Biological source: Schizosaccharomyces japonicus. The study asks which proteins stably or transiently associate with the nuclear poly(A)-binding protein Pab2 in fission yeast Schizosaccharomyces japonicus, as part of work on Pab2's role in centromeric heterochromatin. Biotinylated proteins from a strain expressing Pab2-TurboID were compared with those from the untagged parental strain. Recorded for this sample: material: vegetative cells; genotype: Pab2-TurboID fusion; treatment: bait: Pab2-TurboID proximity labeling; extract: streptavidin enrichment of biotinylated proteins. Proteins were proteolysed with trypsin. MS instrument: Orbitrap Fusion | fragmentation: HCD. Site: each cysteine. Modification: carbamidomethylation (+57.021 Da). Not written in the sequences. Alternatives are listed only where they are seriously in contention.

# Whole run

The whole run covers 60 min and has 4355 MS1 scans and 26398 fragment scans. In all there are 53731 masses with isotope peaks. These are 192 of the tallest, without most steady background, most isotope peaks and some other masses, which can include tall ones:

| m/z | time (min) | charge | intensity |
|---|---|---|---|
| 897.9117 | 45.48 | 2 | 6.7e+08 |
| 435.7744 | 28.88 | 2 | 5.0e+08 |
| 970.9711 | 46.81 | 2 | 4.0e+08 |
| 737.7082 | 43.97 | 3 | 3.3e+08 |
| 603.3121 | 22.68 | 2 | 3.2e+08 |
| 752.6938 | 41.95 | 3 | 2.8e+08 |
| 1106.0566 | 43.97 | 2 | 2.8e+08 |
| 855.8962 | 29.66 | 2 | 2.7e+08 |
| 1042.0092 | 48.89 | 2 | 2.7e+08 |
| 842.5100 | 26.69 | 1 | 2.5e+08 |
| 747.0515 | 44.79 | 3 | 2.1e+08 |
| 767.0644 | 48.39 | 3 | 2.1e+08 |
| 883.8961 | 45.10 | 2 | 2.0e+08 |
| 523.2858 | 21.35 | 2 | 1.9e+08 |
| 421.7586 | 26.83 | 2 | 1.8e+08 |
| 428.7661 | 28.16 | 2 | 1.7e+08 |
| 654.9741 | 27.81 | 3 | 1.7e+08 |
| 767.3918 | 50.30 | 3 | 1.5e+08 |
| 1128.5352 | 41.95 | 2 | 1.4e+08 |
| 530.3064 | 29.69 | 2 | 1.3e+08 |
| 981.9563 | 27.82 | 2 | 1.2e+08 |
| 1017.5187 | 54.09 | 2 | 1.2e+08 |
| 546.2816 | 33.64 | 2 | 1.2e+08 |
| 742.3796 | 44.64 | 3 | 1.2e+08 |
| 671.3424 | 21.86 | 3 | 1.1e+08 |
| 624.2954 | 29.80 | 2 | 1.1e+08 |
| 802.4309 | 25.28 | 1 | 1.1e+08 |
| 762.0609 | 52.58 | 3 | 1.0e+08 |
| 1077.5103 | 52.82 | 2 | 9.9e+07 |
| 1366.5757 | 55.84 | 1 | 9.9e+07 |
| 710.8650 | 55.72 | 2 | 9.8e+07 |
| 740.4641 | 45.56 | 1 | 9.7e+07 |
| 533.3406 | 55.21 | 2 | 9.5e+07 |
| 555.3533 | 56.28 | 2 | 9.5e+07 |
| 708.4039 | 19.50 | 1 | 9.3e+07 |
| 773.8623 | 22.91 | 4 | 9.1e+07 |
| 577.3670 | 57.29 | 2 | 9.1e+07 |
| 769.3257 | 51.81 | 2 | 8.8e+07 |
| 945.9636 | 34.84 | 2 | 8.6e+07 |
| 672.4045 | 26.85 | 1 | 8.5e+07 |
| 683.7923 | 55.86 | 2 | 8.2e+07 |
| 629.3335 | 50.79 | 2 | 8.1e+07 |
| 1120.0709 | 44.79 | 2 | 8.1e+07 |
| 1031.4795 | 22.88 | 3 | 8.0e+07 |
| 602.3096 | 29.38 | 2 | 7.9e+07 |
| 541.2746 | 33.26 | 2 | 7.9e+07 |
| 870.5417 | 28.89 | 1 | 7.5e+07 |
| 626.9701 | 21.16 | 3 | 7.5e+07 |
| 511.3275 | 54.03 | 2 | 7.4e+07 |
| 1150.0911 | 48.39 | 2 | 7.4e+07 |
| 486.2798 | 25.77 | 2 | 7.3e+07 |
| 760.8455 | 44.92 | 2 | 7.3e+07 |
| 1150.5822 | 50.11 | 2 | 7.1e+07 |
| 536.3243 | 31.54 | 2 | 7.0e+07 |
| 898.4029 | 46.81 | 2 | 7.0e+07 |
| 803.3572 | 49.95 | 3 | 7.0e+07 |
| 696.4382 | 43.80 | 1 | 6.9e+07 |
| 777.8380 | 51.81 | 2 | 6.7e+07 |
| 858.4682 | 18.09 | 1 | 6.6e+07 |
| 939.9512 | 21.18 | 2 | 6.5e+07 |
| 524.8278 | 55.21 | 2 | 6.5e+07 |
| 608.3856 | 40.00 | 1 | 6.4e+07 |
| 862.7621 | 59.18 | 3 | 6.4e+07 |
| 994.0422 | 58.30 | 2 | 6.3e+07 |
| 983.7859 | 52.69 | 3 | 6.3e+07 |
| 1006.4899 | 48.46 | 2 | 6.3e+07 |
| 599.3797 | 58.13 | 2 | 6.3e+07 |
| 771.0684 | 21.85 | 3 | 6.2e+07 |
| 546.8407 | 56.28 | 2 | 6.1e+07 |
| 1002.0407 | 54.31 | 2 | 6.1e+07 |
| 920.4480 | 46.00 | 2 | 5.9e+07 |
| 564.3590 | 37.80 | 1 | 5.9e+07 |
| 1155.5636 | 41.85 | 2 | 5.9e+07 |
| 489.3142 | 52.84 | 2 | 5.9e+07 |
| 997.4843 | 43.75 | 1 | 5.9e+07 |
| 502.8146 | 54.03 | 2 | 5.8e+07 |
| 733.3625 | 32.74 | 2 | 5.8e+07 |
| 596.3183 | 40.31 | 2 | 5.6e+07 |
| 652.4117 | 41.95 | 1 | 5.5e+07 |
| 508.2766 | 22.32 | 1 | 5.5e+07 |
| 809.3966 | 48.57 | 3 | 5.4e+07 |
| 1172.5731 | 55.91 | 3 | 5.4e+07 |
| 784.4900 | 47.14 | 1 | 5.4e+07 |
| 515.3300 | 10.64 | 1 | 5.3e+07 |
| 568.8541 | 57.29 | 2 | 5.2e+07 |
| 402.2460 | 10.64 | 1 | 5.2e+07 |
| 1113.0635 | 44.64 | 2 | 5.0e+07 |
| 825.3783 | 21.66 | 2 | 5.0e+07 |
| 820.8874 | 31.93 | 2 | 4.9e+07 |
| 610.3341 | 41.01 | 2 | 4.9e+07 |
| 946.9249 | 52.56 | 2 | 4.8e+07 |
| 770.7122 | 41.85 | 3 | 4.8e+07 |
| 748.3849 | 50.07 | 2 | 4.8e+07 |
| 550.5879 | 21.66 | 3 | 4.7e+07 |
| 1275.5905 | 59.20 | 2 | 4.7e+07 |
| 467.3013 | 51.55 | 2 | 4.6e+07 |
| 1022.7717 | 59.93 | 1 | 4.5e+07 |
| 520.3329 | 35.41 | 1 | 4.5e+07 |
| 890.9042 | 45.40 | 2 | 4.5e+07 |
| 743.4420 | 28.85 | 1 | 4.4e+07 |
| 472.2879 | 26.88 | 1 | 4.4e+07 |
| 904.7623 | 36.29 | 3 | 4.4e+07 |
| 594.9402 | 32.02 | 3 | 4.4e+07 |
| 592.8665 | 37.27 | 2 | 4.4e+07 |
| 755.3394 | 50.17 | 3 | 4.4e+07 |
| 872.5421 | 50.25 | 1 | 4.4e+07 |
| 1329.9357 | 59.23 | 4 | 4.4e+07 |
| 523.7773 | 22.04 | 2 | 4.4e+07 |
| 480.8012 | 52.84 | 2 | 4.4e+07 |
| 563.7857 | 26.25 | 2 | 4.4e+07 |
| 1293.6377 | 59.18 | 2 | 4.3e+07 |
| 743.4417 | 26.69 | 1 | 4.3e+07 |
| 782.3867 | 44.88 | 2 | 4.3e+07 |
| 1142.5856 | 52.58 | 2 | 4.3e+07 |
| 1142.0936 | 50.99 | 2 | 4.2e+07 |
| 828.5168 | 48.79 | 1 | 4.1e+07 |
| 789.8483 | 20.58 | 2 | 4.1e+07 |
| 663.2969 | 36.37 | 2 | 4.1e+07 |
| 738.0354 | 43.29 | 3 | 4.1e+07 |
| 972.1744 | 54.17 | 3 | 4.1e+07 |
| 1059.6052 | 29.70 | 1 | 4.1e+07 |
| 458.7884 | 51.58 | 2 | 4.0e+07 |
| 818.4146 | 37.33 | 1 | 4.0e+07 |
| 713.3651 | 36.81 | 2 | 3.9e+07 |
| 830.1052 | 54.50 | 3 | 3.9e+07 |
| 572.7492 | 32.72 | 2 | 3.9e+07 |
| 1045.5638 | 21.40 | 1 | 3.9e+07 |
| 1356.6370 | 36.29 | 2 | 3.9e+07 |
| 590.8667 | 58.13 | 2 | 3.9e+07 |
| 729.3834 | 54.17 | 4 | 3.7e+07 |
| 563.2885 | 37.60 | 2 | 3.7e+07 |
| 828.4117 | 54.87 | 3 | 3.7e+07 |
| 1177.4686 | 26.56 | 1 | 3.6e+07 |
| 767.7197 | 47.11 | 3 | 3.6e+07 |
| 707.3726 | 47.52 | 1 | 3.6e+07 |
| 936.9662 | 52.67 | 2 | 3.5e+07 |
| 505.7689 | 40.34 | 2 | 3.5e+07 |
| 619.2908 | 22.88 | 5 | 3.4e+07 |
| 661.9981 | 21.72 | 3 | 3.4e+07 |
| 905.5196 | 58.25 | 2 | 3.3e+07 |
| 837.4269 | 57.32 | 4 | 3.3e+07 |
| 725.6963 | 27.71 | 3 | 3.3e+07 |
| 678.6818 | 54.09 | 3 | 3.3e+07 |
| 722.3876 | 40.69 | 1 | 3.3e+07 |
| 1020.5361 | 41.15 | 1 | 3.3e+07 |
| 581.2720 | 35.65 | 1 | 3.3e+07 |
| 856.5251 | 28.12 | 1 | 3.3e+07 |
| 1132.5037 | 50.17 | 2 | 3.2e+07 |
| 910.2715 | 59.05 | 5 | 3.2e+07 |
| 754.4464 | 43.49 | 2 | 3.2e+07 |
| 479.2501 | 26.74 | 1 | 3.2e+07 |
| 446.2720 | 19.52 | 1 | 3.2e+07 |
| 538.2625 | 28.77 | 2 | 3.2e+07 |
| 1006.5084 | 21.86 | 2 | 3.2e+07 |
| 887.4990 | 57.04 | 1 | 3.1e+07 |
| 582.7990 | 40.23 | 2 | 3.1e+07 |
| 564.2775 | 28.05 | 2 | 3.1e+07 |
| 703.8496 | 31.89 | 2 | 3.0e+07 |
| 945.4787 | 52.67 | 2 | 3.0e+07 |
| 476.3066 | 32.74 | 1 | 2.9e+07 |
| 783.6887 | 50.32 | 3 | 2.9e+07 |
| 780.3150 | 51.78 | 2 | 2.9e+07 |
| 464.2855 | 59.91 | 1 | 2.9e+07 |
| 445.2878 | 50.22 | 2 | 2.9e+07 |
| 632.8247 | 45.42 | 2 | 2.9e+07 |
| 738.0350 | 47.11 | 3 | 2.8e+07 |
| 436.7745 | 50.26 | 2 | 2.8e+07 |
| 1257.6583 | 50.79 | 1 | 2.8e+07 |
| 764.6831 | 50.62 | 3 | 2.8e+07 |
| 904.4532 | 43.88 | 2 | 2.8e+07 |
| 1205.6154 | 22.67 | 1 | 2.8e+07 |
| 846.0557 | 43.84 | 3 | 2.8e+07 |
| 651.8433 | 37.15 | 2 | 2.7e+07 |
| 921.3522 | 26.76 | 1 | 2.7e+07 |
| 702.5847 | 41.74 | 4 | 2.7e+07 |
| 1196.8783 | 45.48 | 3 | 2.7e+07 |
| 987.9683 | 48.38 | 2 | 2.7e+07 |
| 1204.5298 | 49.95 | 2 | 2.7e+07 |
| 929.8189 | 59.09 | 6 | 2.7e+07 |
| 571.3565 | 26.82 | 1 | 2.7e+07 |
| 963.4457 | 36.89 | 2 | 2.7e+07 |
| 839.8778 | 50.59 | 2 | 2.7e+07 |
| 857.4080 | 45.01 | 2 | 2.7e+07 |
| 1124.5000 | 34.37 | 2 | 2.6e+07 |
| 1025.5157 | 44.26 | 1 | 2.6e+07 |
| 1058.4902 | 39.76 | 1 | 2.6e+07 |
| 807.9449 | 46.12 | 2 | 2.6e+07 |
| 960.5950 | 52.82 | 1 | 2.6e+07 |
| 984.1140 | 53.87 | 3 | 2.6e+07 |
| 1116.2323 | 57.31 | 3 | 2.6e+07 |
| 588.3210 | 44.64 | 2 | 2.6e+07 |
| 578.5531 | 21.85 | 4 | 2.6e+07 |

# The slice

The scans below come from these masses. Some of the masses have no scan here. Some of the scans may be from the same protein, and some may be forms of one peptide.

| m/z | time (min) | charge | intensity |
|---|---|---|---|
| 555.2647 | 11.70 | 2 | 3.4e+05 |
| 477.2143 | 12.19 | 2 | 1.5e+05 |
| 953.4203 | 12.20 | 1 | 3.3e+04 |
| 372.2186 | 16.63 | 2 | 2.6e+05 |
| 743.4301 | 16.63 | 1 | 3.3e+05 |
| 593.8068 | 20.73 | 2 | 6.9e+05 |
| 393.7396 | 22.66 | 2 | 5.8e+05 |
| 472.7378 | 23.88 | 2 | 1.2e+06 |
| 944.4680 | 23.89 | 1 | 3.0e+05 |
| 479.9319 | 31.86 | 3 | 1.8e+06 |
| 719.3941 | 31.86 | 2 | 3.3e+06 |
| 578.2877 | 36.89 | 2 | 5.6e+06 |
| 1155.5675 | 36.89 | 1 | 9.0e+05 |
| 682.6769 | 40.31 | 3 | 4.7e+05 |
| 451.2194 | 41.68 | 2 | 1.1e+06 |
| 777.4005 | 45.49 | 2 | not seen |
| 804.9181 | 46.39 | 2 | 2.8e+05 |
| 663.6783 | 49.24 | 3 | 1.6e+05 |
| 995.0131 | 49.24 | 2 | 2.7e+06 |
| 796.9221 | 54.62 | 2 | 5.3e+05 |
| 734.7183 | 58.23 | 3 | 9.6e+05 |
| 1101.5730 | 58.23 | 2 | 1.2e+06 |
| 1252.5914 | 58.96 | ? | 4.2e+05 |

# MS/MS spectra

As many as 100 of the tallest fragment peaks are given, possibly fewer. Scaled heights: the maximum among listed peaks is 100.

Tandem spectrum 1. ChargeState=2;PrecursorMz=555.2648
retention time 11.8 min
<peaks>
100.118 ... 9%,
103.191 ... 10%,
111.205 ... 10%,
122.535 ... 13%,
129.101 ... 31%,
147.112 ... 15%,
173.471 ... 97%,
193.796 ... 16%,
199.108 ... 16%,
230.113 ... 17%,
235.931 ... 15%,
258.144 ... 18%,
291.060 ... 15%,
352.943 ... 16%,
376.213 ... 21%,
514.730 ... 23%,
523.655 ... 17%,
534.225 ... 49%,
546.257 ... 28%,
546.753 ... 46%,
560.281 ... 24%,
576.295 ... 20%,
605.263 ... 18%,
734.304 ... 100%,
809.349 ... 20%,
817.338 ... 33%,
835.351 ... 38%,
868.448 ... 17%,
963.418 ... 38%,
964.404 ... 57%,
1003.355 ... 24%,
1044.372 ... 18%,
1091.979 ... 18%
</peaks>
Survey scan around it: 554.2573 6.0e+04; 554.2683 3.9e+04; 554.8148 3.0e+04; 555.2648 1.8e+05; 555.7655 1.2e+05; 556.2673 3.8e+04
Best hit: RFDDAETQK
Estimated probability: 0.99
From: non-chaperonin molecular chaperone ATPase (SJAG_01874, B6JZ50)
What each peak is: {"147.112": "y1+", "376.213": "y3+", "576.295": "y5+", "534.225": "b4+", "605.263": "b5+", "734.304": "b6+", "835.351": "b7+", "963.418": "b8+", "129.101": "y1-H2O+", "258.144": "y2-NH3+", "817.338": "b7-H2O+", "546.257": "p-H2O++", "546.753": "p-NH3++", "230.113": "internal TQ"}

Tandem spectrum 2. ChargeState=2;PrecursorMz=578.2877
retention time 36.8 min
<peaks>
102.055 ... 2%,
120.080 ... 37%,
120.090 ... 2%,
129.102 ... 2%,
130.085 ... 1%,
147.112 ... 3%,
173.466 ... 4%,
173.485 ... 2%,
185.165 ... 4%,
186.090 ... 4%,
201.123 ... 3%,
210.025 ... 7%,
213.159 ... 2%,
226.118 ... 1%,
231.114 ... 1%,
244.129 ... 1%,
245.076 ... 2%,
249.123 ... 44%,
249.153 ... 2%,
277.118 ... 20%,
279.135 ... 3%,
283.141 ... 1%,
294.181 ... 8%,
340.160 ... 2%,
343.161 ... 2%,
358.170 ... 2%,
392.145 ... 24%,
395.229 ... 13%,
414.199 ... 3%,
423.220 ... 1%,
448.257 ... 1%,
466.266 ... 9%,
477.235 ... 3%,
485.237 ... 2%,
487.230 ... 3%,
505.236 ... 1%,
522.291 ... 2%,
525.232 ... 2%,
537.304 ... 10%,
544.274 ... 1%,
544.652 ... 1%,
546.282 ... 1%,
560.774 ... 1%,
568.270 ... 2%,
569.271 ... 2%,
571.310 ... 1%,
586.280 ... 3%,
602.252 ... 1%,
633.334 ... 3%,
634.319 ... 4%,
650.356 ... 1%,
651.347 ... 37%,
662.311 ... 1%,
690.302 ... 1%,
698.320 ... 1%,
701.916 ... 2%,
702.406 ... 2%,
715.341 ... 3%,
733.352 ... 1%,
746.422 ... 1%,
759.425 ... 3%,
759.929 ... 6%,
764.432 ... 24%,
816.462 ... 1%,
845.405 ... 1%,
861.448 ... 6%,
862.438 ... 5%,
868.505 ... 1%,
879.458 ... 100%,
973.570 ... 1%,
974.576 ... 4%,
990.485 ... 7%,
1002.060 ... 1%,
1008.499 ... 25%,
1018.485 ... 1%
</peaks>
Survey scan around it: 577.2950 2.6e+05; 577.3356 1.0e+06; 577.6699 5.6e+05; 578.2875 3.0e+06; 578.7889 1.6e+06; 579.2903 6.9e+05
Best hit: FEDINAATFK
Estimated probability: 0.99
From: non-chaperonin molecular chaperone ATPase (SJAG_01874, B6JZ50)
What each peak is: {"147.112": "y1+", "294.181": "y2+", "395.229": "y3+", "466.266": "y4+", "537.304": "y5+", "651.347": "y6+", "764.432": "y7+", "879.458": "y8+", "1008.499": "y9+", "277.118": "b2+", "392.145": "b3+", "129.102": "y1-H2O+", "130.085": "y1-NH3+", "448.257": "y4-H2O+", "633.334": "y6-H2O+", "634.319": "y6-NH3+", "746.422": "y7-H2O+", "861.448": "y8-H2O+", "862.438": "y8-NH3+", "990.485": "y9-H2O+", "249.123": "a2+", "226.118": "internal AAT-H2O", "244.129": "internal AAT", "245.076": "internal ED", "343.161": "internal DIN", "358.170": "internal NAAT", "414.199": "internal DINA", "102.055": "immonium E", "120.080": "immonium F"}

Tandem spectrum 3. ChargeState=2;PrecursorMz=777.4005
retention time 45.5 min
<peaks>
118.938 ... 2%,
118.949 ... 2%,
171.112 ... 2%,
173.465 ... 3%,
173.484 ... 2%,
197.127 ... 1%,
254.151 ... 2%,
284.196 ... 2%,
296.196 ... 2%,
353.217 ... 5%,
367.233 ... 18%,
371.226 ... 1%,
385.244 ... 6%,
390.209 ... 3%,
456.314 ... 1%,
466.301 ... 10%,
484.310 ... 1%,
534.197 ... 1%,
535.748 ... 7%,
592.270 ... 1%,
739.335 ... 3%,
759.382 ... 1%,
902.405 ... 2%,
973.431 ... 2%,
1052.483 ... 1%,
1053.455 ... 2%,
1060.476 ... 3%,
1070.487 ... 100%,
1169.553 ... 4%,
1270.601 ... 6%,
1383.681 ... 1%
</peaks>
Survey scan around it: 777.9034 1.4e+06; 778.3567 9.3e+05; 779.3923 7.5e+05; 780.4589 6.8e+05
Best hit: AVITVPAYFSDSQR
Estimated probability: 0.99
From: non-chaperonin molecular chaperone ATPase (SJAG_01874, B6JZ50)
What each peak is: {"390.209": "y3+", "592.270": "y5+", "739.335": "y6+", "902.405": "y7+", "973.431": "y8+", "1070.487": "y9+", "535.748": "y9++", "1169.553": "y10+", "1270.601": "y11+", "1383.681": "y12+", "171.112": "b2+", "284.196": "b3+", "385.244": "b4+", "484.310": "b5+", "1052.483": "y9-H2O+", "1053.455": "y9-NH3+", "367.233": "b4-H2O+", "466.301": "b5-H2O+", "456.314": "a5+", "197.127": "internal VP"}

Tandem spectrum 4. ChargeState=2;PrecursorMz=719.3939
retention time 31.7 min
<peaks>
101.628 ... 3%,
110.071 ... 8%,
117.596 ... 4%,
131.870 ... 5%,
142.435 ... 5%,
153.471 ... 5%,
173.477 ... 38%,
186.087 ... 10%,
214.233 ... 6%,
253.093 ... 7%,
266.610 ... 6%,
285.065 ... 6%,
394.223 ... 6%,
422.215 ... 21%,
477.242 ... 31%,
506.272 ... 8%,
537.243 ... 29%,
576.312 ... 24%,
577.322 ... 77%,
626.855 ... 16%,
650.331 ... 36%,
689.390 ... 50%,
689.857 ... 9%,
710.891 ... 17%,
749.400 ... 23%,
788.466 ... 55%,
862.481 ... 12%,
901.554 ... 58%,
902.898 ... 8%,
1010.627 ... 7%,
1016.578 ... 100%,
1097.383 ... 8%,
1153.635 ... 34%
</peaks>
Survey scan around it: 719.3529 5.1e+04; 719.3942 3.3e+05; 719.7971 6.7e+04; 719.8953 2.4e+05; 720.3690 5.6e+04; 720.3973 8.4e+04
Best hit: ANVHDIVLVGGSTR
Estimated probability: 0.99
From: non-chaperonin molecular chaperone ATPase (SJAG_01874, B6JZ50)
What each peak is: {"477.242": "y5+", "576.312": "y6+", "689.390": "y7+", "788.466": "y8+", "901.554": "y9+", "1016.578": "y10+", "1153.635": "y11+", "577.322": "y11++", "626.855": "y12++", "186.087": "b2+", "422.215": "b4+", "537.243": "b5+", "650.331": "b6+", "749.400": "b7+", "862.481": "b8+", "394.223": "a4+", "710.891": "p-NH3++", "253.093": "internal HD", "110.071": "immonium H"}

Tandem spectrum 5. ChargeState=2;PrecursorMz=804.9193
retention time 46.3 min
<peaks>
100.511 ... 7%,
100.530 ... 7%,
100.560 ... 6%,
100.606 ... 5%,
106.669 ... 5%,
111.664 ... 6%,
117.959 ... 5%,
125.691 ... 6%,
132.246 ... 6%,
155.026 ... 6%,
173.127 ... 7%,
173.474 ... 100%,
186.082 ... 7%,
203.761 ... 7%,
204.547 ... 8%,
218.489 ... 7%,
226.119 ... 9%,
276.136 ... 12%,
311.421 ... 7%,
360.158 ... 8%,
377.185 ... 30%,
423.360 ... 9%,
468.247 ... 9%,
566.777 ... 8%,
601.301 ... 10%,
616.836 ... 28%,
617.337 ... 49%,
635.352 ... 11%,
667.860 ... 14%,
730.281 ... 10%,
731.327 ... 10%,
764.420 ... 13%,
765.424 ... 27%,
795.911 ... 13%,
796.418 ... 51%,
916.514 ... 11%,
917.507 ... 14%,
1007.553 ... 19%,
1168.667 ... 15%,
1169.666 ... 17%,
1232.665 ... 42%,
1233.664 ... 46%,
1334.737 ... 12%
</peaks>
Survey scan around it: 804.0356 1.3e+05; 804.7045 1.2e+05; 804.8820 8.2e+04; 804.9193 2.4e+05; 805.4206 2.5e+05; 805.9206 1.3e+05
Best hit: QFTPQEISAM[Oxidation]VLTK
Estimated probability: 0.90
From: non-chaperonin molecular chaperone ATPase (SJAG_01874, B6JZ50)
What each peak is: {"765.424": "y7+", "1007.553": "y9+", "1232.665": "y11+", "616.836": "y11++", "276.136": "b2+", "377.185": "b3+", "1168.667": "y11-CH4SO+", "360.158": "b3-NH3+", "796.418": "p-NH3++", "468.247": "internal PQEI", "1169.666": "y11-CH4SO+ iso1", "1233.664": "y11+ iso1"}

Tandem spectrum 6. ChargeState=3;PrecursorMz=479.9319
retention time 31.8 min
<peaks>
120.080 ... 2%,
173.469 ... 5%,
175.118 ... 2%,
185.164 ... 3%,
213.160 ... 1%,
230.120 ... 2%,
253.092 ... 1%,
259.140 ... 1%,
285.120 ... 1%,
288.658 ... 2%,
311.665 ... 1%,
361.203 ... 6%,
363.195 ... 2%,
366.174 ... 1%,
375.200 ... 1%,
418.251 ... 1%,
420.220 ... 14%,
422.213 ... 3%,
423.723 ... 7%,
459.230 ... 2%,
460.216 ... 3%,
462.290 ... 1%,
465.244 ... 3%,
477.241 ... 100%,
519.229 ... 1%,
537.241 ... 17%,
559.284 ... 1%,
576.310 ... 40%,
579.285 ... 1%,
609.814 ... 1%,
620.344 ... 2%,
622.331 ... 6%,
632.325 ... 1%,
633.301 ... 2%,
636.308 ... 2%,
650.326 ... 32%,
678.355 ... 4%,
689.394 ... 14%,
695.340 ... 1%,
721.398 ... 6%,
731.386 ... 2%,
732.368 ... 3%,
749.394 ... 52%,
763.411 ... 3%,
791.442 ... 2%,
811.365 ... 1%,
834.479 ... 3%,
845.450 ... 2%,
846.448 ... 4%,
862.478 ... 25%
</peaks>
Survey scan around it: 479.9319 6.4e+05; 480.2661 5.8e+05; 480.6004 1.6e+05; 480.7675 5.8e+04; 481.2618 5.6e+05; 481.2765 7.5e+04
The same neutral mass as scan 4, in a different charge state and at about the same time. The peaks in common include that scan's b4+, b5+, b6+, b7+, b8+, y5+, y6+ and y7+.
Best hit: ANVHDIVLVGGSTR
Estimated probability: 0.99
From: non-chaperonin molecular chaperone ATPase (SJAG_01874, B6JZ50)
What each peak is: {"175.118": "y1+", "363.195": "y3+", "420.220": "y4+", "477.241": "y5+", "576.310": "y6+", "288.658": "y6++", "689.394": "y7+", "422.213": "b4+", "537.241": "b5+", "650.326": "b6+", "749.394": "b7+", "375.200": "b7++", "862.478": "b8+", "259.140": "y2-NH3+", "459.230": "y5-H2O+", "460.216": "y5-NH3+", "230.120": "y5-H2O++", "559.284": "y6-NH3+", "519.229": "b5-H2O+", "633.301": "b6-NH3+", "731.386": "b7-H2O+", "732.368": "b7-NH3+", "845.450": "b8-NH3+", "622.331": "a6+", "721.398": "a7+", "834.479": "a8+", "185.164": "internal IV-CO", "213.160": "internal IV", "253.092": "internal HD", "366.174": "internal HDI", "465.244": "internal VHDI"}

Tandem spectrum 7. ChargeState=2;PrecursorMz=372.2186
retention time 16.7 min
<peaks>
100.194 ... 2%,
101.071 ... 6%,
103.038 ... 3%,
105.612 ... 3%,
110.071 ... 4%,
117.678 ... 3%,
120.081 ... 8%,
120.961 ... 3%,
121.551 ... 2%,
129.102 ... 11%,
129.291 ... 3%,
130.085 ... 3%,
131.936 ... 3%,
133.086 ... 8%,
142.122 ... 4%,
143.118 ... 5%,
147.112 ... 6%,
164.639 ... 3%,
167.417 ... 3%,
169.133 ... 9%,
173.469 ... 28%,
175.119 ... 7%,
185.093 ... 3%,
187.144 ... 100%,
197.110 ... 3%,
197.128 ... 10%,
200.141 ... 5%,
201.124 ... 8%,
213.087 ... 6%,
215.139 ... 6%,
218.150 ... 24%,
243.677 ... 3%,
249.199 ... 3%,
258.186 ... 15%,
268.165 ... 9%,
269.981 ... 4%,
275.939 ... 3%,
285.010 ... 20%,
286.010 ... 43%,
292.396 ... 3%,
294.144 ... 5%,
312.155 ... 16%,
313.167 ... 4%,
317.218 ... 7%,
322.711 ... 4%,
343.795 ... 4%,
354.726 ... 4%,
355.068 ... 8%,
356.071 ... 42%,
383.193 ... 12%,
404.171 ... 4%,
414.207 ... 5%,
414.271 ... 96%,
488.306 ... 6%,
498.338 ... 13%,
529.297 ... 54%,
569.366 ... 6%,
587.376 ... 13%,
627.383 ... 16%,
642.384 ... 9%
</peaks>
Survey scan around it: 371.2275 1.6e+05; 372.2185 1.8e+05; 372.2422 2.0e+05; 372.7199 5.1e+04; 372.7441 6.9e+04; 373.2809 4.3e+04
Best hit: TIDPVAK
Estimated probability: 0.99
From: non-chaperonin molecular chaperone ATPase (SJAG_01874, B6JZ50)
What each peak is: {"147.112": "y1+", "218.150": "y2+", "317.218": "y3+", "414.271": "y4+", "529.297": "y5+", "642.384": "y6+", "215.139": "b2+", "129.102": "y1-H2O+", "130.085": "y1-NH3+", "200.141": "y2-H2O+", "201.124": "y2-NH3+", "197.128": "b2-H2O+", "312.155": "b3-H2O+", "187.144": "a2+", "185.093": "internal DP-CO", "213.087": "internal DP", "268.165": "internal PVA", "383.193": "internal DPVA"}

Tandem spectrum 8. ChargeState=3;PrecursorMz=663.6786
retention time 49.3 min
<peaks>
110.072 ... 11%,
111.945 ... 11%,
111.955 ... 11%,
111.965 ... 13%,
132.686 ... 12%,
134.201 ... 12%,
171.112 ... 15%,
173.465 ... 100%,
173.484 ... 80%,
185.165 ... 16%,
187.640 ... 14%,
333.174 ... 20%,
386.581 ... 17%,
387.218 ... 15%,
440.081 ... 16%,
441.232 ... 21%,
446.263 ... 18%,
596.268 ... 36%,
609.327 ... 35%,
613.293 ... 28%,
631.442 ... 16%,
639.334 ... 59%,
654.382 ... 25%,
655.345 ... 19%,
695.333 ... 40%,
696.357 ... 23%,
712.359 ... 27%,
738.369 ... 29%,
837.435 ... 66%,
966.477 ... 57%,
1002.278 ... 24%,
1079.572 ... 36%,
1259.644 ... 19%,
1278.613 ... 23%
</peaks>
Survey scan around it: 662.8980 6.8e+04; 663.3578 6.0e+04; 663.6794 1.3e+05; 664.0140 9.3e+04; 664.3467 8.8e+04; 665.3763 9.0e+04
Best hit: VLDNNGVPTIEVEYLGEK
Estimated probability: 0.99
From: non-chaperonin molecular chaperone ATPase (SJAG_01874, B6JZ50)
What each peak is: {"333.174": "y3+", "446.263": "y4+", "609.327": "y5+", "738.369": "y6+", "837.435": "y7+", "966.477": "y8+", "1079.572": "y9+", "639.334": "y11++", "613.293": "b6+", "712.359": "b7+", "1259.644": "y11-H2O+", "596.268": "b6-NH3+", "695.333": "b7-NH3+", "185.165": "a2+", "171.112": "internal LG", "441.232": "internal PTIE"}

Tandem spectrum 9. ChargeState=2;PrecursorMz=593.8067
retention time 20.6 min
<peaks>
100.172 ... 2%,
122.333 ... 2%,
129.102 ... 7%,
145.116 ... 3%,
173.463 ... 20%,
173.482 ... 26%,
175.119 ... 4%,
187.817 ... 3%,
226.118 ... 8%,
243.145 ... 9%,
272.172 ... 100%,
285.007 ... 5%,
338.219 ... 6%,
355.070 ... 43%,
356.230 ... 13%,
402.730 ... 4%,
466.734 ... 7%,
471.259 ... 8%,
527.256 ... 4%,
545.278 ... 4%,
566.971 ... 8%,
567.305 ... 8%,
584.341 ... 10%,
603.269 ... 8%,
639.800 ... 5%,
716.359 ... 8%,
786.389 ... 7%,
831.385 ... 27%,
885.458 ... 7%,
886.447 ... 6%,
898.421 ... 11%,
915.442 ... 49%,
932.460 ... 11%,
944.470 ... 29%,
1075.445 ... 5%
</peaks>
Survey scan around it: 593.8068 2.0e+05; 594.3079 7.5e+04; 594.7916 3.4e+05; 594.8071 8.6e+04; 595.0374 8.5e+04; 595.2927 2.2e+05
Best hit: NKLDISEDPR
Estimated probability: 0.99
From: non-chaperonin molecular chaperone ATPase (SJAG_01874, B6JZ50)
What each peak is: {"175.119": "y1+", "272.172": "y2+", "603.269": "y5+", "716.359": "y6+", "831.385": "y7+", "944.470": "y8+", "243.145": "b2+", "356.230": "b3+", "471.259": "b4+", "584.341": "b5+", "915.442": "b8+", "226.118": "b2-NH3+", "338.219": "b3-H2O+", "898.421": "b8-NH3+"}

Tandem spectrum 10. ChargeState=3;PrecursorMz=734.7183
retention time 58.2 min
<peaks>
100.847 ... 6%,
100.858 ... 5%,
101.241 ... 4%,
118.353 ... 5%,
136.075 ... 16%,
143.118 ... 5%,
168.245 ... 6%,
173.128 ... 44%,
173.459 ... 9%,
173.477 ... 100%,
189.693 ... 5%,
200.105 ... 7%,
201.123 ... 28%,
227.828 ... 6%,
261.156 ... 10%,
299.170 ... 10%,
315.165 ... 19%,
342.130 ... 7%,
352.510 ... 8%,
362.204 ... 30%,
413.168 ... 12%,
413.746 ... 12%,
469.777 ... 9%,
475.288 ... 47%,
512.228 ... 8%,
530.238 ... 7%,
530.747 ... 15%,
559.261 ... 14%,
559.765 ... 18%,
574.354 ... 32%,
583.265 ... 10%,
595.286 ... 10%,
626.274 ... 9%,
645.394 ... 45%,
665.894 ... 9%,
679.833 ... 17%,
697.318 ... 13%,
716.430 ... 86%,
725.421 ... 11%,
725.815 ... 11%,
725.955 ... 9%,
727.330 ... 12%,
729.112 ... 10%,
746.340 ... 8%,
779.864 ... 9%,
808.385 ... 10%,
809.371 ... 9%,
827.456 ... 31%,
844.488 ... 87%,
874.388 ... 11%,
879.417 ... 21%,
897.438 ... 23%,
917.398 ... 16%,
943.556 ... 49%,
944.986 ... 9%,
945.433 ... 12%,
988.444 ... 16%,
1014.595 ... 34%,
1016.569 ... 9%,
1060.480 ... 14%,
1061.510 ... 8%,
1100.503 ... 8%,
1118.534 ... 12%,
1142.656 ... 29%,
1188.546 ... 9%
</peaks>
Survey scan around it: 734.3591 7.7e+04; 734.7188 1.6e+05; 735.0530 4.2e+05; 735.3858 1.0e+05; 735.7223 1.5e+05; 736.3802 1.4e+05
Best hit: SINPDEAVAYGAAVQAAVLTNK
Estimated probability: 0.99
From: non-chaperonin molecular chaperone ATPase (SJAG_01874, B6JZ50)
What each peak is: {"261.156": "y2+", "362.204": "y3+", "475.288": "y4+", "574.354": "y5+", "645.394": "y6+", "716.430": "y7+", "844.488": "y8+", "943.556": "y9+", "1014.595": "y10+", "1142.656": "y12+", "201.123": "b2+", "315.165": "b3+", "727.330": "b7+", "897.438": "b9+", "1188.546": "b12+", "827.456": "y8-NH3+", "413.746": "y8-H2O++", "808.385": "b8-H2O+", "809.371": "b8-NH3+", "879.417": "b9-H2O+", "1100.503": "b11-NH3+", "173.128": "a2+", "200.105": "internal QA", "299.170": "internal AVQ", "342.130": "internal PDE", "413.168": "internal PDEA", "136.075": "immonium Y"}

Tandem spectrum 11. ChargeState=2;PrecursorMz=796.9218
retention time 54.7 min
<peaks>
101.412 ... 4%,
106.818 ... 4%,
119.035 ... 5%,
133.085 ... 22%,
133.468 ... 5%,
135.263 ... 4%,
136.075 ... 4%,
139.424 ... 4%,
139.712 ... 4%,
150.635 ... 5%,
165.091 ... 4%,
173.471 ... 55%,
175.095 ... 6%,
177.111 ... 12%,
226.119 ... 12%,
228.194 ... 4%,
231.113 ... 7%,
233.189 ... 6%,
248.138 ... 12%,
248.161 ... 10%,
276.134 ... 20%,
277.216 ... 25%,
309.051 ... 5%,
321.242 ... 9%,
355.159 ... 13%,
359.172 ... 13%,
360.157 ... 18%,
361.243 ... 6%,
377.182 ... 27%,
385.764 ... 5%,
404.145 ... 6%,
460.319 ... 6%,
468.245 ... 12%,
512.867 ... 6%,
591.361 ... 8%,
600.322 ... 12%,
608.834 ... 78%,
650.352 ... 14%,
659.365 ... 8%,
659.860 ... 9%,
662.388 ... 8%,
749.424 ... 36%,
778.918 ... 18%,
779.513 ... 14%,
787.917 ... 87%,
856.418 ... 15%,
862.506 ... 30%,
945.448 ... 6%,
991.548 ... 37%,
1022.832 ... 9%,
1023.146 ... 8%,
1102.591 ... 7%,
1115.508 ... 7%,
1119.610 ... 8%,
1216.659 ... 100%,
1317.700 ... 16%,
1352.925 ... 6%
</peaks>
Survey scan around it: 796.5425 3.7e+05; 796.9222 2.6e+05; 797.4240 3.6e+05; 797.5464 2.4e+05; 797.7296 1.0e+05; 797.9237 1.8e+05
Against scan 5, this peptide measures about 16.00 Da lighter. Shared peaks include scan 5's b2+ and b3+. Shifted by that mass, divided by the ion's charge: that scan's y7+ to 749.424, y9+ to 991.548, y11+ to 1216.659, y11++ to 608.834.
Best hit: QFTPQEISAMVLTK
Estimated probability: 0.99
From: non-chaperonin molecular chaperone ATPase (SJAG_01874, B6JZ50)
What each peak is: {"248.161": "y2+", "361.243": "y3+", "460.319": "y4+", "591.361": "y5+", "662.388": "y6+", "749.424": "y7+", "862.506": "y8+", "991.548": "y9+", "1119.610": "y10+", "1216.659": "y11+", "608.834": "y11++", "1317.700": "y12+", "659.365": "y12++", "276.134": "b2+", "377.182": "b3+", "1102.591": "y10-NH3+", "600.322": "y11-NH3++", "650.352": "y12-H2O++", "359.172": "b3-H2O+", "360.157": "b3-NH3+", "1115.508": "b10-H2O+", "248.138": "a2+", "787.917": "p-H2O++", "226.119": "internal PQ", "355.159": "internal PQE", "468.245": "internal PQEI"}

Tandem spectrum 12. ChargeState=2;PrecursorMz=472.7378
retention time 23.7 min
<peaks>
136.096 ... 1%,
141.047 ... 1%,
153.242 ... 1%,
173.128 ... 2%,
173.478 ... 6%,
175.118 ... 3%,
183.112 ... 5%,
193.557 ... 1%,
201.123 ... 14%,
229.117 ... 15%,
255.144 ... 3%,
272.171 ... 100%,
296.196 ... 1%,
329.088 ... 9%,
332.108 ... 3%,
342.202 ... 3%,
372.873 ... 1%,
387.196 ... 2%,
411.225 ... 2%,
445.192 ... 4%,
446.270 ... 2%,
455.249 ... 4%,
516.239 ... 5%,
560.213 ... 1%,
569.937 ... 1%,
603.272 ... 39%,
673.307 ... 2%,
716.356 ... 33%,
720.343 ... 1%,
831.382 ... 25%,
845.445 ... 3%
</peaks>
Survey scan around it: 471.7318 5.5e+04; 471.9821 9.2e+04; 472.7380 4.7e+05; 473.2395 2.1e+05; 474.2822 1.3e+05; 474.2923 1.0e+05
Compared with scan 9, this peptide measures about 242.14 Da lighter. Recurring here: scan 9's y1+, y2+, y5+, y6+ and y7+. Moved by the same mass: that scan's b4+ to 229.117 (b2+ here), b5+ to 342.202 (b3+ here), b8+ to 673.307 (b6+ here).
Best hit: LDISEDPR
Estimated probability: 0.99
From: non-chaperonin molecular chaperone ATPase (SJAG_01874, B6JZ50)
What each peak is: {"175.118": "y1+", "272.171": "y2+", "387.196": "y3+", "516.239": "y4+", "603.272": "y5+", "716.356": "y6+", "831.382": "y7+", "229.117": "b2+", "342.202": "b3+", "673.307": "b6+", "255.144": "y2-NH3+", "411.225": "b4-H2O+", "201.123": "a2+", "332.108": "internal SED", "445.192": "internal DISE"}

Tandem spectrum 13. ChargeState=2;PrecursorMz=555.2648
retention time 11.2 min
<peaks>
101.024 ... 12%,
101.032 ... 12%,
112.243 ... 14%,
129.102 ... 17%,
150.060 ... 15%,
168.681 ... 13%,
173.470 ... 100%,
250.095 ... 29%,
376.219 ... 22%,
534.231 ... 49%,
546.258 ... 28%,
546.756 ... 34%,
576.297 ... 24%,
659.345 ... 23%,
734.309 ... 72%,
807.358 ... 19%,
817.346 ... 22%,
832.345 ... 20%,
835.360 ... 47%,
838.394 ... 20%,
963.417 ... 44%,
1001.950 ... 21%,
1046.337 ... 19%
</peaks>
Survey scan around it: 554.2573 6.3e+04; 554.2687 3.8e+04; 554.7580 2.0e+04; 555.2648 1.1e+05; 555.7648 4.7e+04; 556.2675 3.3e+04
The same precursor as scan 1. The peaks in common include scan 1's b4+, b6+, b7+, b8+, y3+ and y5+.
Best hit: RFDDAETQK
Estimated probability: 0.99
From: non-chaperonin molecular chaperone ATPase (SJAG_01874, B6JZ50)
What each peak is: {"376.219": "y3+", "576.297": "y5+", "534.231": "b4+", "734.309": "b6+", "835.360": "b7+", "963.417": "b8+", "129.102": "y1-H2O+", "817.346": "b7-H2O+", "807.358": "a7+", "546.258": "p-H2O++", "546.756": "p-NH3++"}

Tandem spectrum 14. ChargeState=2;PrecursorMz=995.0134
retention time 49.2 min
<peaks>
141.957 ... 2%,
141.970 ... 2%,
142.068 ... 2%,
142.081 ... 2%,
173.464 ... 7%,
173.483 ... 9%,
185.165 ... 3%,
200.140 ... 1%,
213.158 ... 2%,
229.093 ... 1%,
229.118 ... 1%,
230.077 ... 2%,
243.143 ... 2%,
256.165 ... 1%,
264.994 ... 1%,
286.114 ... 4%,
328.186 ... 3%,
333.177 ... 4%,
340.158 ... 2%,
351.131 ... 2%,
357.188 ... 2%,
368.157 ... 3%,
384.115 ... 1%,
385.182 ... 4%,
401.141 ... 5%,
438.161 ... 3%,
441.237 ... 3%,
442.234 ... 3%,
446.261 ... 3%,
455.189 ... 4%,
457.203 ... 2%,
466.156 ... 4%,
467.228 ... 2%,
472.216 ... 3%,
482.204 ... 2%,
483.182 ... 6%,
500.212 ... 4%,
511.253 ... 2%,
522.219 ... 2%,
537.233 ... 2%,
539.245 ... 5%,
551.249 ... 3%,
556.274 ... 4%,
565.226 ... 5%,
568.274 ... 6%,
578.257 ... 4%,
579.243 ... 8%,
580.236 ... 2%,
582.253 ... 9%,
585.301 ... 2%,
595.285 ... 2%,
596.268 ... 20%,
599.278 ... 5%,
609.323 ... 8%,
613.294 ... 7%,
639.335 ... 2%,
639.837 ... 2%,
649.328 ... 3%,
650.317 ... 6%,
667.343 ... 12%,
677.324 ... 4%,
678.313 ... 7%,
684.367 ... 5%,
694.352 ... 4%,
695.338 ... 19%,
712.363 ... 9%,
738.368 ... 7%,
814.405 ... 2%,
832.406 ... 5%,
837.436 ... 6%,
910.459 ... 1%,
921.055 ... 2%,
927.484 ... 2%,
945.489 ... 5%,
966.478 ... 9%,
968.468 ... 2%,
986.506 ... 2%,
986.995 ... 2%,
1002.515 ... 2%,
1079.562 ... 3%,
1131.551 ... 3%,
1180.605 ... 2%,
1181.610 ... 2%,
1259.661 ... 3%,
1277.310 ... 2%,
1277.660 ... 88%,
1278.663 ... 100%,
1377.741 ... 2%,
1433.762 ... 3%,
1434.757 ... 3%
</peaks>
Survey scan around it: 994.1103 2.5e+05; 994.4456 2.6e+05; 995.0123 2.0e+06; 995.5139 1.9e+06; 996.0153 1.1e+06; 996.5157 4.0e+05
The same neutral mass as scan 8, at another charge and at about the same time. The peaks in common include scan 8's y3+, y4+, y5+, y6+, y7+, y8+, y9+ and y11++.
Best hit: VLDNNGVPTIEVEYLGEK
Estimated probability: 0.99
From: non-chaperonin molecular chaperone ATPase (SJAG_01874, B6JZ50)
What each peak is: {"333.177": "y3+", "446.261": "y4+", "609.323": "y5+", "738.368": "y6+", "837.436": "y7+", "966.478": "y8+", "1079.562": "y9+", "1180.605": "y10+", "1277.660": "y11+", "639.335": "y11++", "1433.762": "y13+", "945.489": "y17++", "213.158": "b2+", "328.186": "b3+", "442.234": "b4+", "556.274": "b5+", "613.294": "b6+", "712.363": "b7+", "910.459": "b9+", "1259.661": "y11-H2O+", "539.245": "b5-NH3+", "595.285": "b6-H2O+", "596.268": "b6-NH3+", "694.352": "b7-H2O+", "695.338": "b7-NH3+", "185.165": "a2+", "585.301": "a6+", "684.367": "a7+", "986.506": "p-NH3++", "229.093": "internal NN", "229.118": "internal LD", "230.077": "internal DN", "286.114": "internal NNG", "385.182": "internal NNGV", "401.141": "internal DNNG", "441.237": "internal PTIE", "457.203": "internal LDNN", "639.837": "y11++ iso1", "1181.610": "y10+ iso1", "1278.663": "y11+ iso1", "1434.757": "y13+ iso1"}

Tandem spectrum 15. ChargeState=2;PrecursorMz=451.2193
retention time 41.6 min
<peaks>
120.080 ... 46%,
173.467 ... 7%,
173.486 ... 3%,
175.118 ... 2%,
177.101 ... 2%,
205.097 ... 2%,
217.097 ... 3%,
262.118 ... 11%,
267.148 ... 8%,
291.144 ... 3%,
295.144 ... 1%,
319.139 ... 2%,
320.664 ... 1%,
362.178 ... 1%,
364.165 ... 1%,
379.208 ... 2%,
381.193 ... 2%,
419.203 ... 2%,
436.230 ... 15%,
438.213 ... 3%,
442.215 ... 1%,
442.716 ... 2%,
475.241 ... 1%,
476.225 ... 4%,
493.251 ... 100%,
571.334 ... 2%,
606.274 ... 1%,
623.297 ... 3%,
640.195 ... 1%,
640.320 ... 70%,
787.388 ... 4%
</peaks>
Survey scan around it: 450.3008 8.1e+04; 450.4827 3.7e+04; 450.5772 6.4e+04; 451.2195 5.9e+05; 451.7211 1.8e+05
Best hit: NQAAMNPR
Estimated probability: 0.30
From: non-chaperonin molecular chaperone ATPase (SJAG_01874, B6JZ50), if the peptide is right
What each peak is: {"175.118": "y1+", "787.388": "y7+", "442.215": "p-H2O++"}

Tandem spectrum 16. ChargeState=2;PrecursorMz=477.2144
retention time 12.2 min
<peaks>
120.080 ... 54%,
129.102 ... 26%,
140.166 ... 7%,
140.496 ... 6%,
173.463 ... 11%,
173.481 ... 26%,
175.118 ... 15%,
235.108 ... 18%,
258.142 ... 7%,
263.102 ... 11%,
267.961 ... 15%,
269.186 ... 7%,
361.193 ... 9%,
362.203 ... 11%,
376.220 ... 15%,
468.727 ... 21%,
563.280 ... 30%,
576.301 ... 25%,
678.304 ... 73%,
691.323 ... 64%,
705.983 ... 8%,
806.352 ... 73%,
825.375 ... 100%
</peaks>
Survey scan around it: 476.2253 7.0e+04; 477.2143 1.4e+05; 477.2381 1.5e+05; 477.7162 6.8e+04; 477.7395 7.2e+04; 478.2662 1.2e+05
Best hit: FDDAETQK
Estimated probability: 0.99
From: non-chaperonin molecular chaperone ATPase (SJAG_01874, B6JZ50)
What each peak is: {"376.220": "y3+", "576.301": "y5+", "691.323": "y6+", "806.352": "y7+", "263.102": "b2+", "129.102": "y1-H2O+", "258.142": "y2-NH3+", "235.108": "a2+", "120.080": "immonium F"}

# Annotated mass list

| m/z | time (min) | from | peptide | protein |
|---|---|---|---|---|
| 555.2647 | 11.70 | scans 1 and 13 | RFDDAETQK | non-chaperonin molecular chaperone ATPase (B6JZ50) |
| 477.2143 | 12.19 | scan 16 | FDDAETQK | non-chaperonin molecular chaperone ATPase (B6JZ50) |
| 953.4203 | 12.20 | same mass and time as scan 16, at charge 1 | FDDAETQK | non-chaperonin molecular chaperone ATPase (B6JZ50) |
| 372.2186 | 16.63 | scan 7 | TIDPVAK | non-chaperonin molecular chaperone ATPase (B6JZ50) |
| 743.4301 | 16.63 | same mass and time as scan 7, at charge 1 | TIDPVAK | non-chaperonin molecular chaperone ATPase (B6JZ50) |
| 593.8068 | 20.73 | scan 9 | NKLDISEDPR | non-chaperonin molecular chaperone ATPase (B6JZ50) |
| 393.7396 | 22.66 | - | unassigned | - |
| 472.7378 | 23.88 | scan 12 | LDISEDPR | non-chaperonin molecular chaperone ATPase (B6JZ50) |
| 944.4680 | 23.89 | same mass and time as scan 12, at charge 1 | LDISEDPR | non-chaperonin molecular chaperone ATPase (B6JZ50) |
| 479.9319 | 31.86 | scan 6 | ANVHDIVLVGGSTR | non-chaperonin molecular chaperone ATPase (B6JZ50) |
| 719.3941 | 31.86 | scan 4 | ANVHDIVLVGGSTR | non-chaperonin molecular chaperone ATPase (B6JZ50) |
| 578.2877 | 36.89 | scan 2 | FEDINAATFK | non-chaperonin molecular chaperone ATPase (B6JZ50) |
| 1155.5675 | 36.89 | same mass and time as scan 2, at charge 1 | FEDINAATFK | non-chaperonin molecular chaperone ATPase (B6JZ50) |
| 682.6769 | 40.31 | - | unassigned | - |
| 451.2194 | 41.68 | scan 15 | NQAAMNPR (only a guess) | non-chaperonin molecular chaperone ATPase (B6JZ50), if the peptide is right |
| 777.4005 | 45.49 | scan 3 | AVITVPAYFSDSQR | non-chaperonin molecular chaperone ATPase (B6JZ50) |
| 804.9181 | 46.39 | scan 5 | QFTPQEISAM[Oxidation]VLTK | non-chaperonin molecular chaperone ATPase (B6JZ50) |
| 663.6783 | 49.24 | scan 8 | VLDNNGVPTIEVEYLGEK | non-chaperonin molecular chaperone ATPase (B6JZ50) |
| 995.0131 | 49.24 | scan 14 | VLDNNGVPTIEVEYLGEK | non-chaperonin molecular chaperone ATPase (B6JZ50) |
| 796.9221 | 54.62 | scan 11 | QFTPQEISAMVLTK | non-chaperonin molecular chaperone ATPase (B6JZ50) |
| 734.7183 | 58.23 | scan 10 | SINPDEAVAYGAAVQAAVLTNK | non-chaperonin molecular chaperone ATPase (B6JZ50) |
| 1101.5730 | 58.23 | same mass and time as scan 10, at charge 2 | SINPDEAVAYGAAVQAAVLTNK | non-chaperonin molecular chaperone ATPase (B6JZ50) |
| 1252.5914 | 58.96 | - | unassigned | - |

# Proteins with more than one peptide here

- Scans 1, 2, 3, 4, 5, 6, 7, 8, 9, 10, 11, 12, 13, 14 and 16: 11 peptides of non-chaperonin molecular chaperone ATPase (SJAG_01874, B6JZ50). These scans cover residues 79-87, 96-113, 115-128, 144-157, 251-260, 304-313, 315-321, 331-344 and 364-385 of its 613 residues. Scan 15 may belong here too.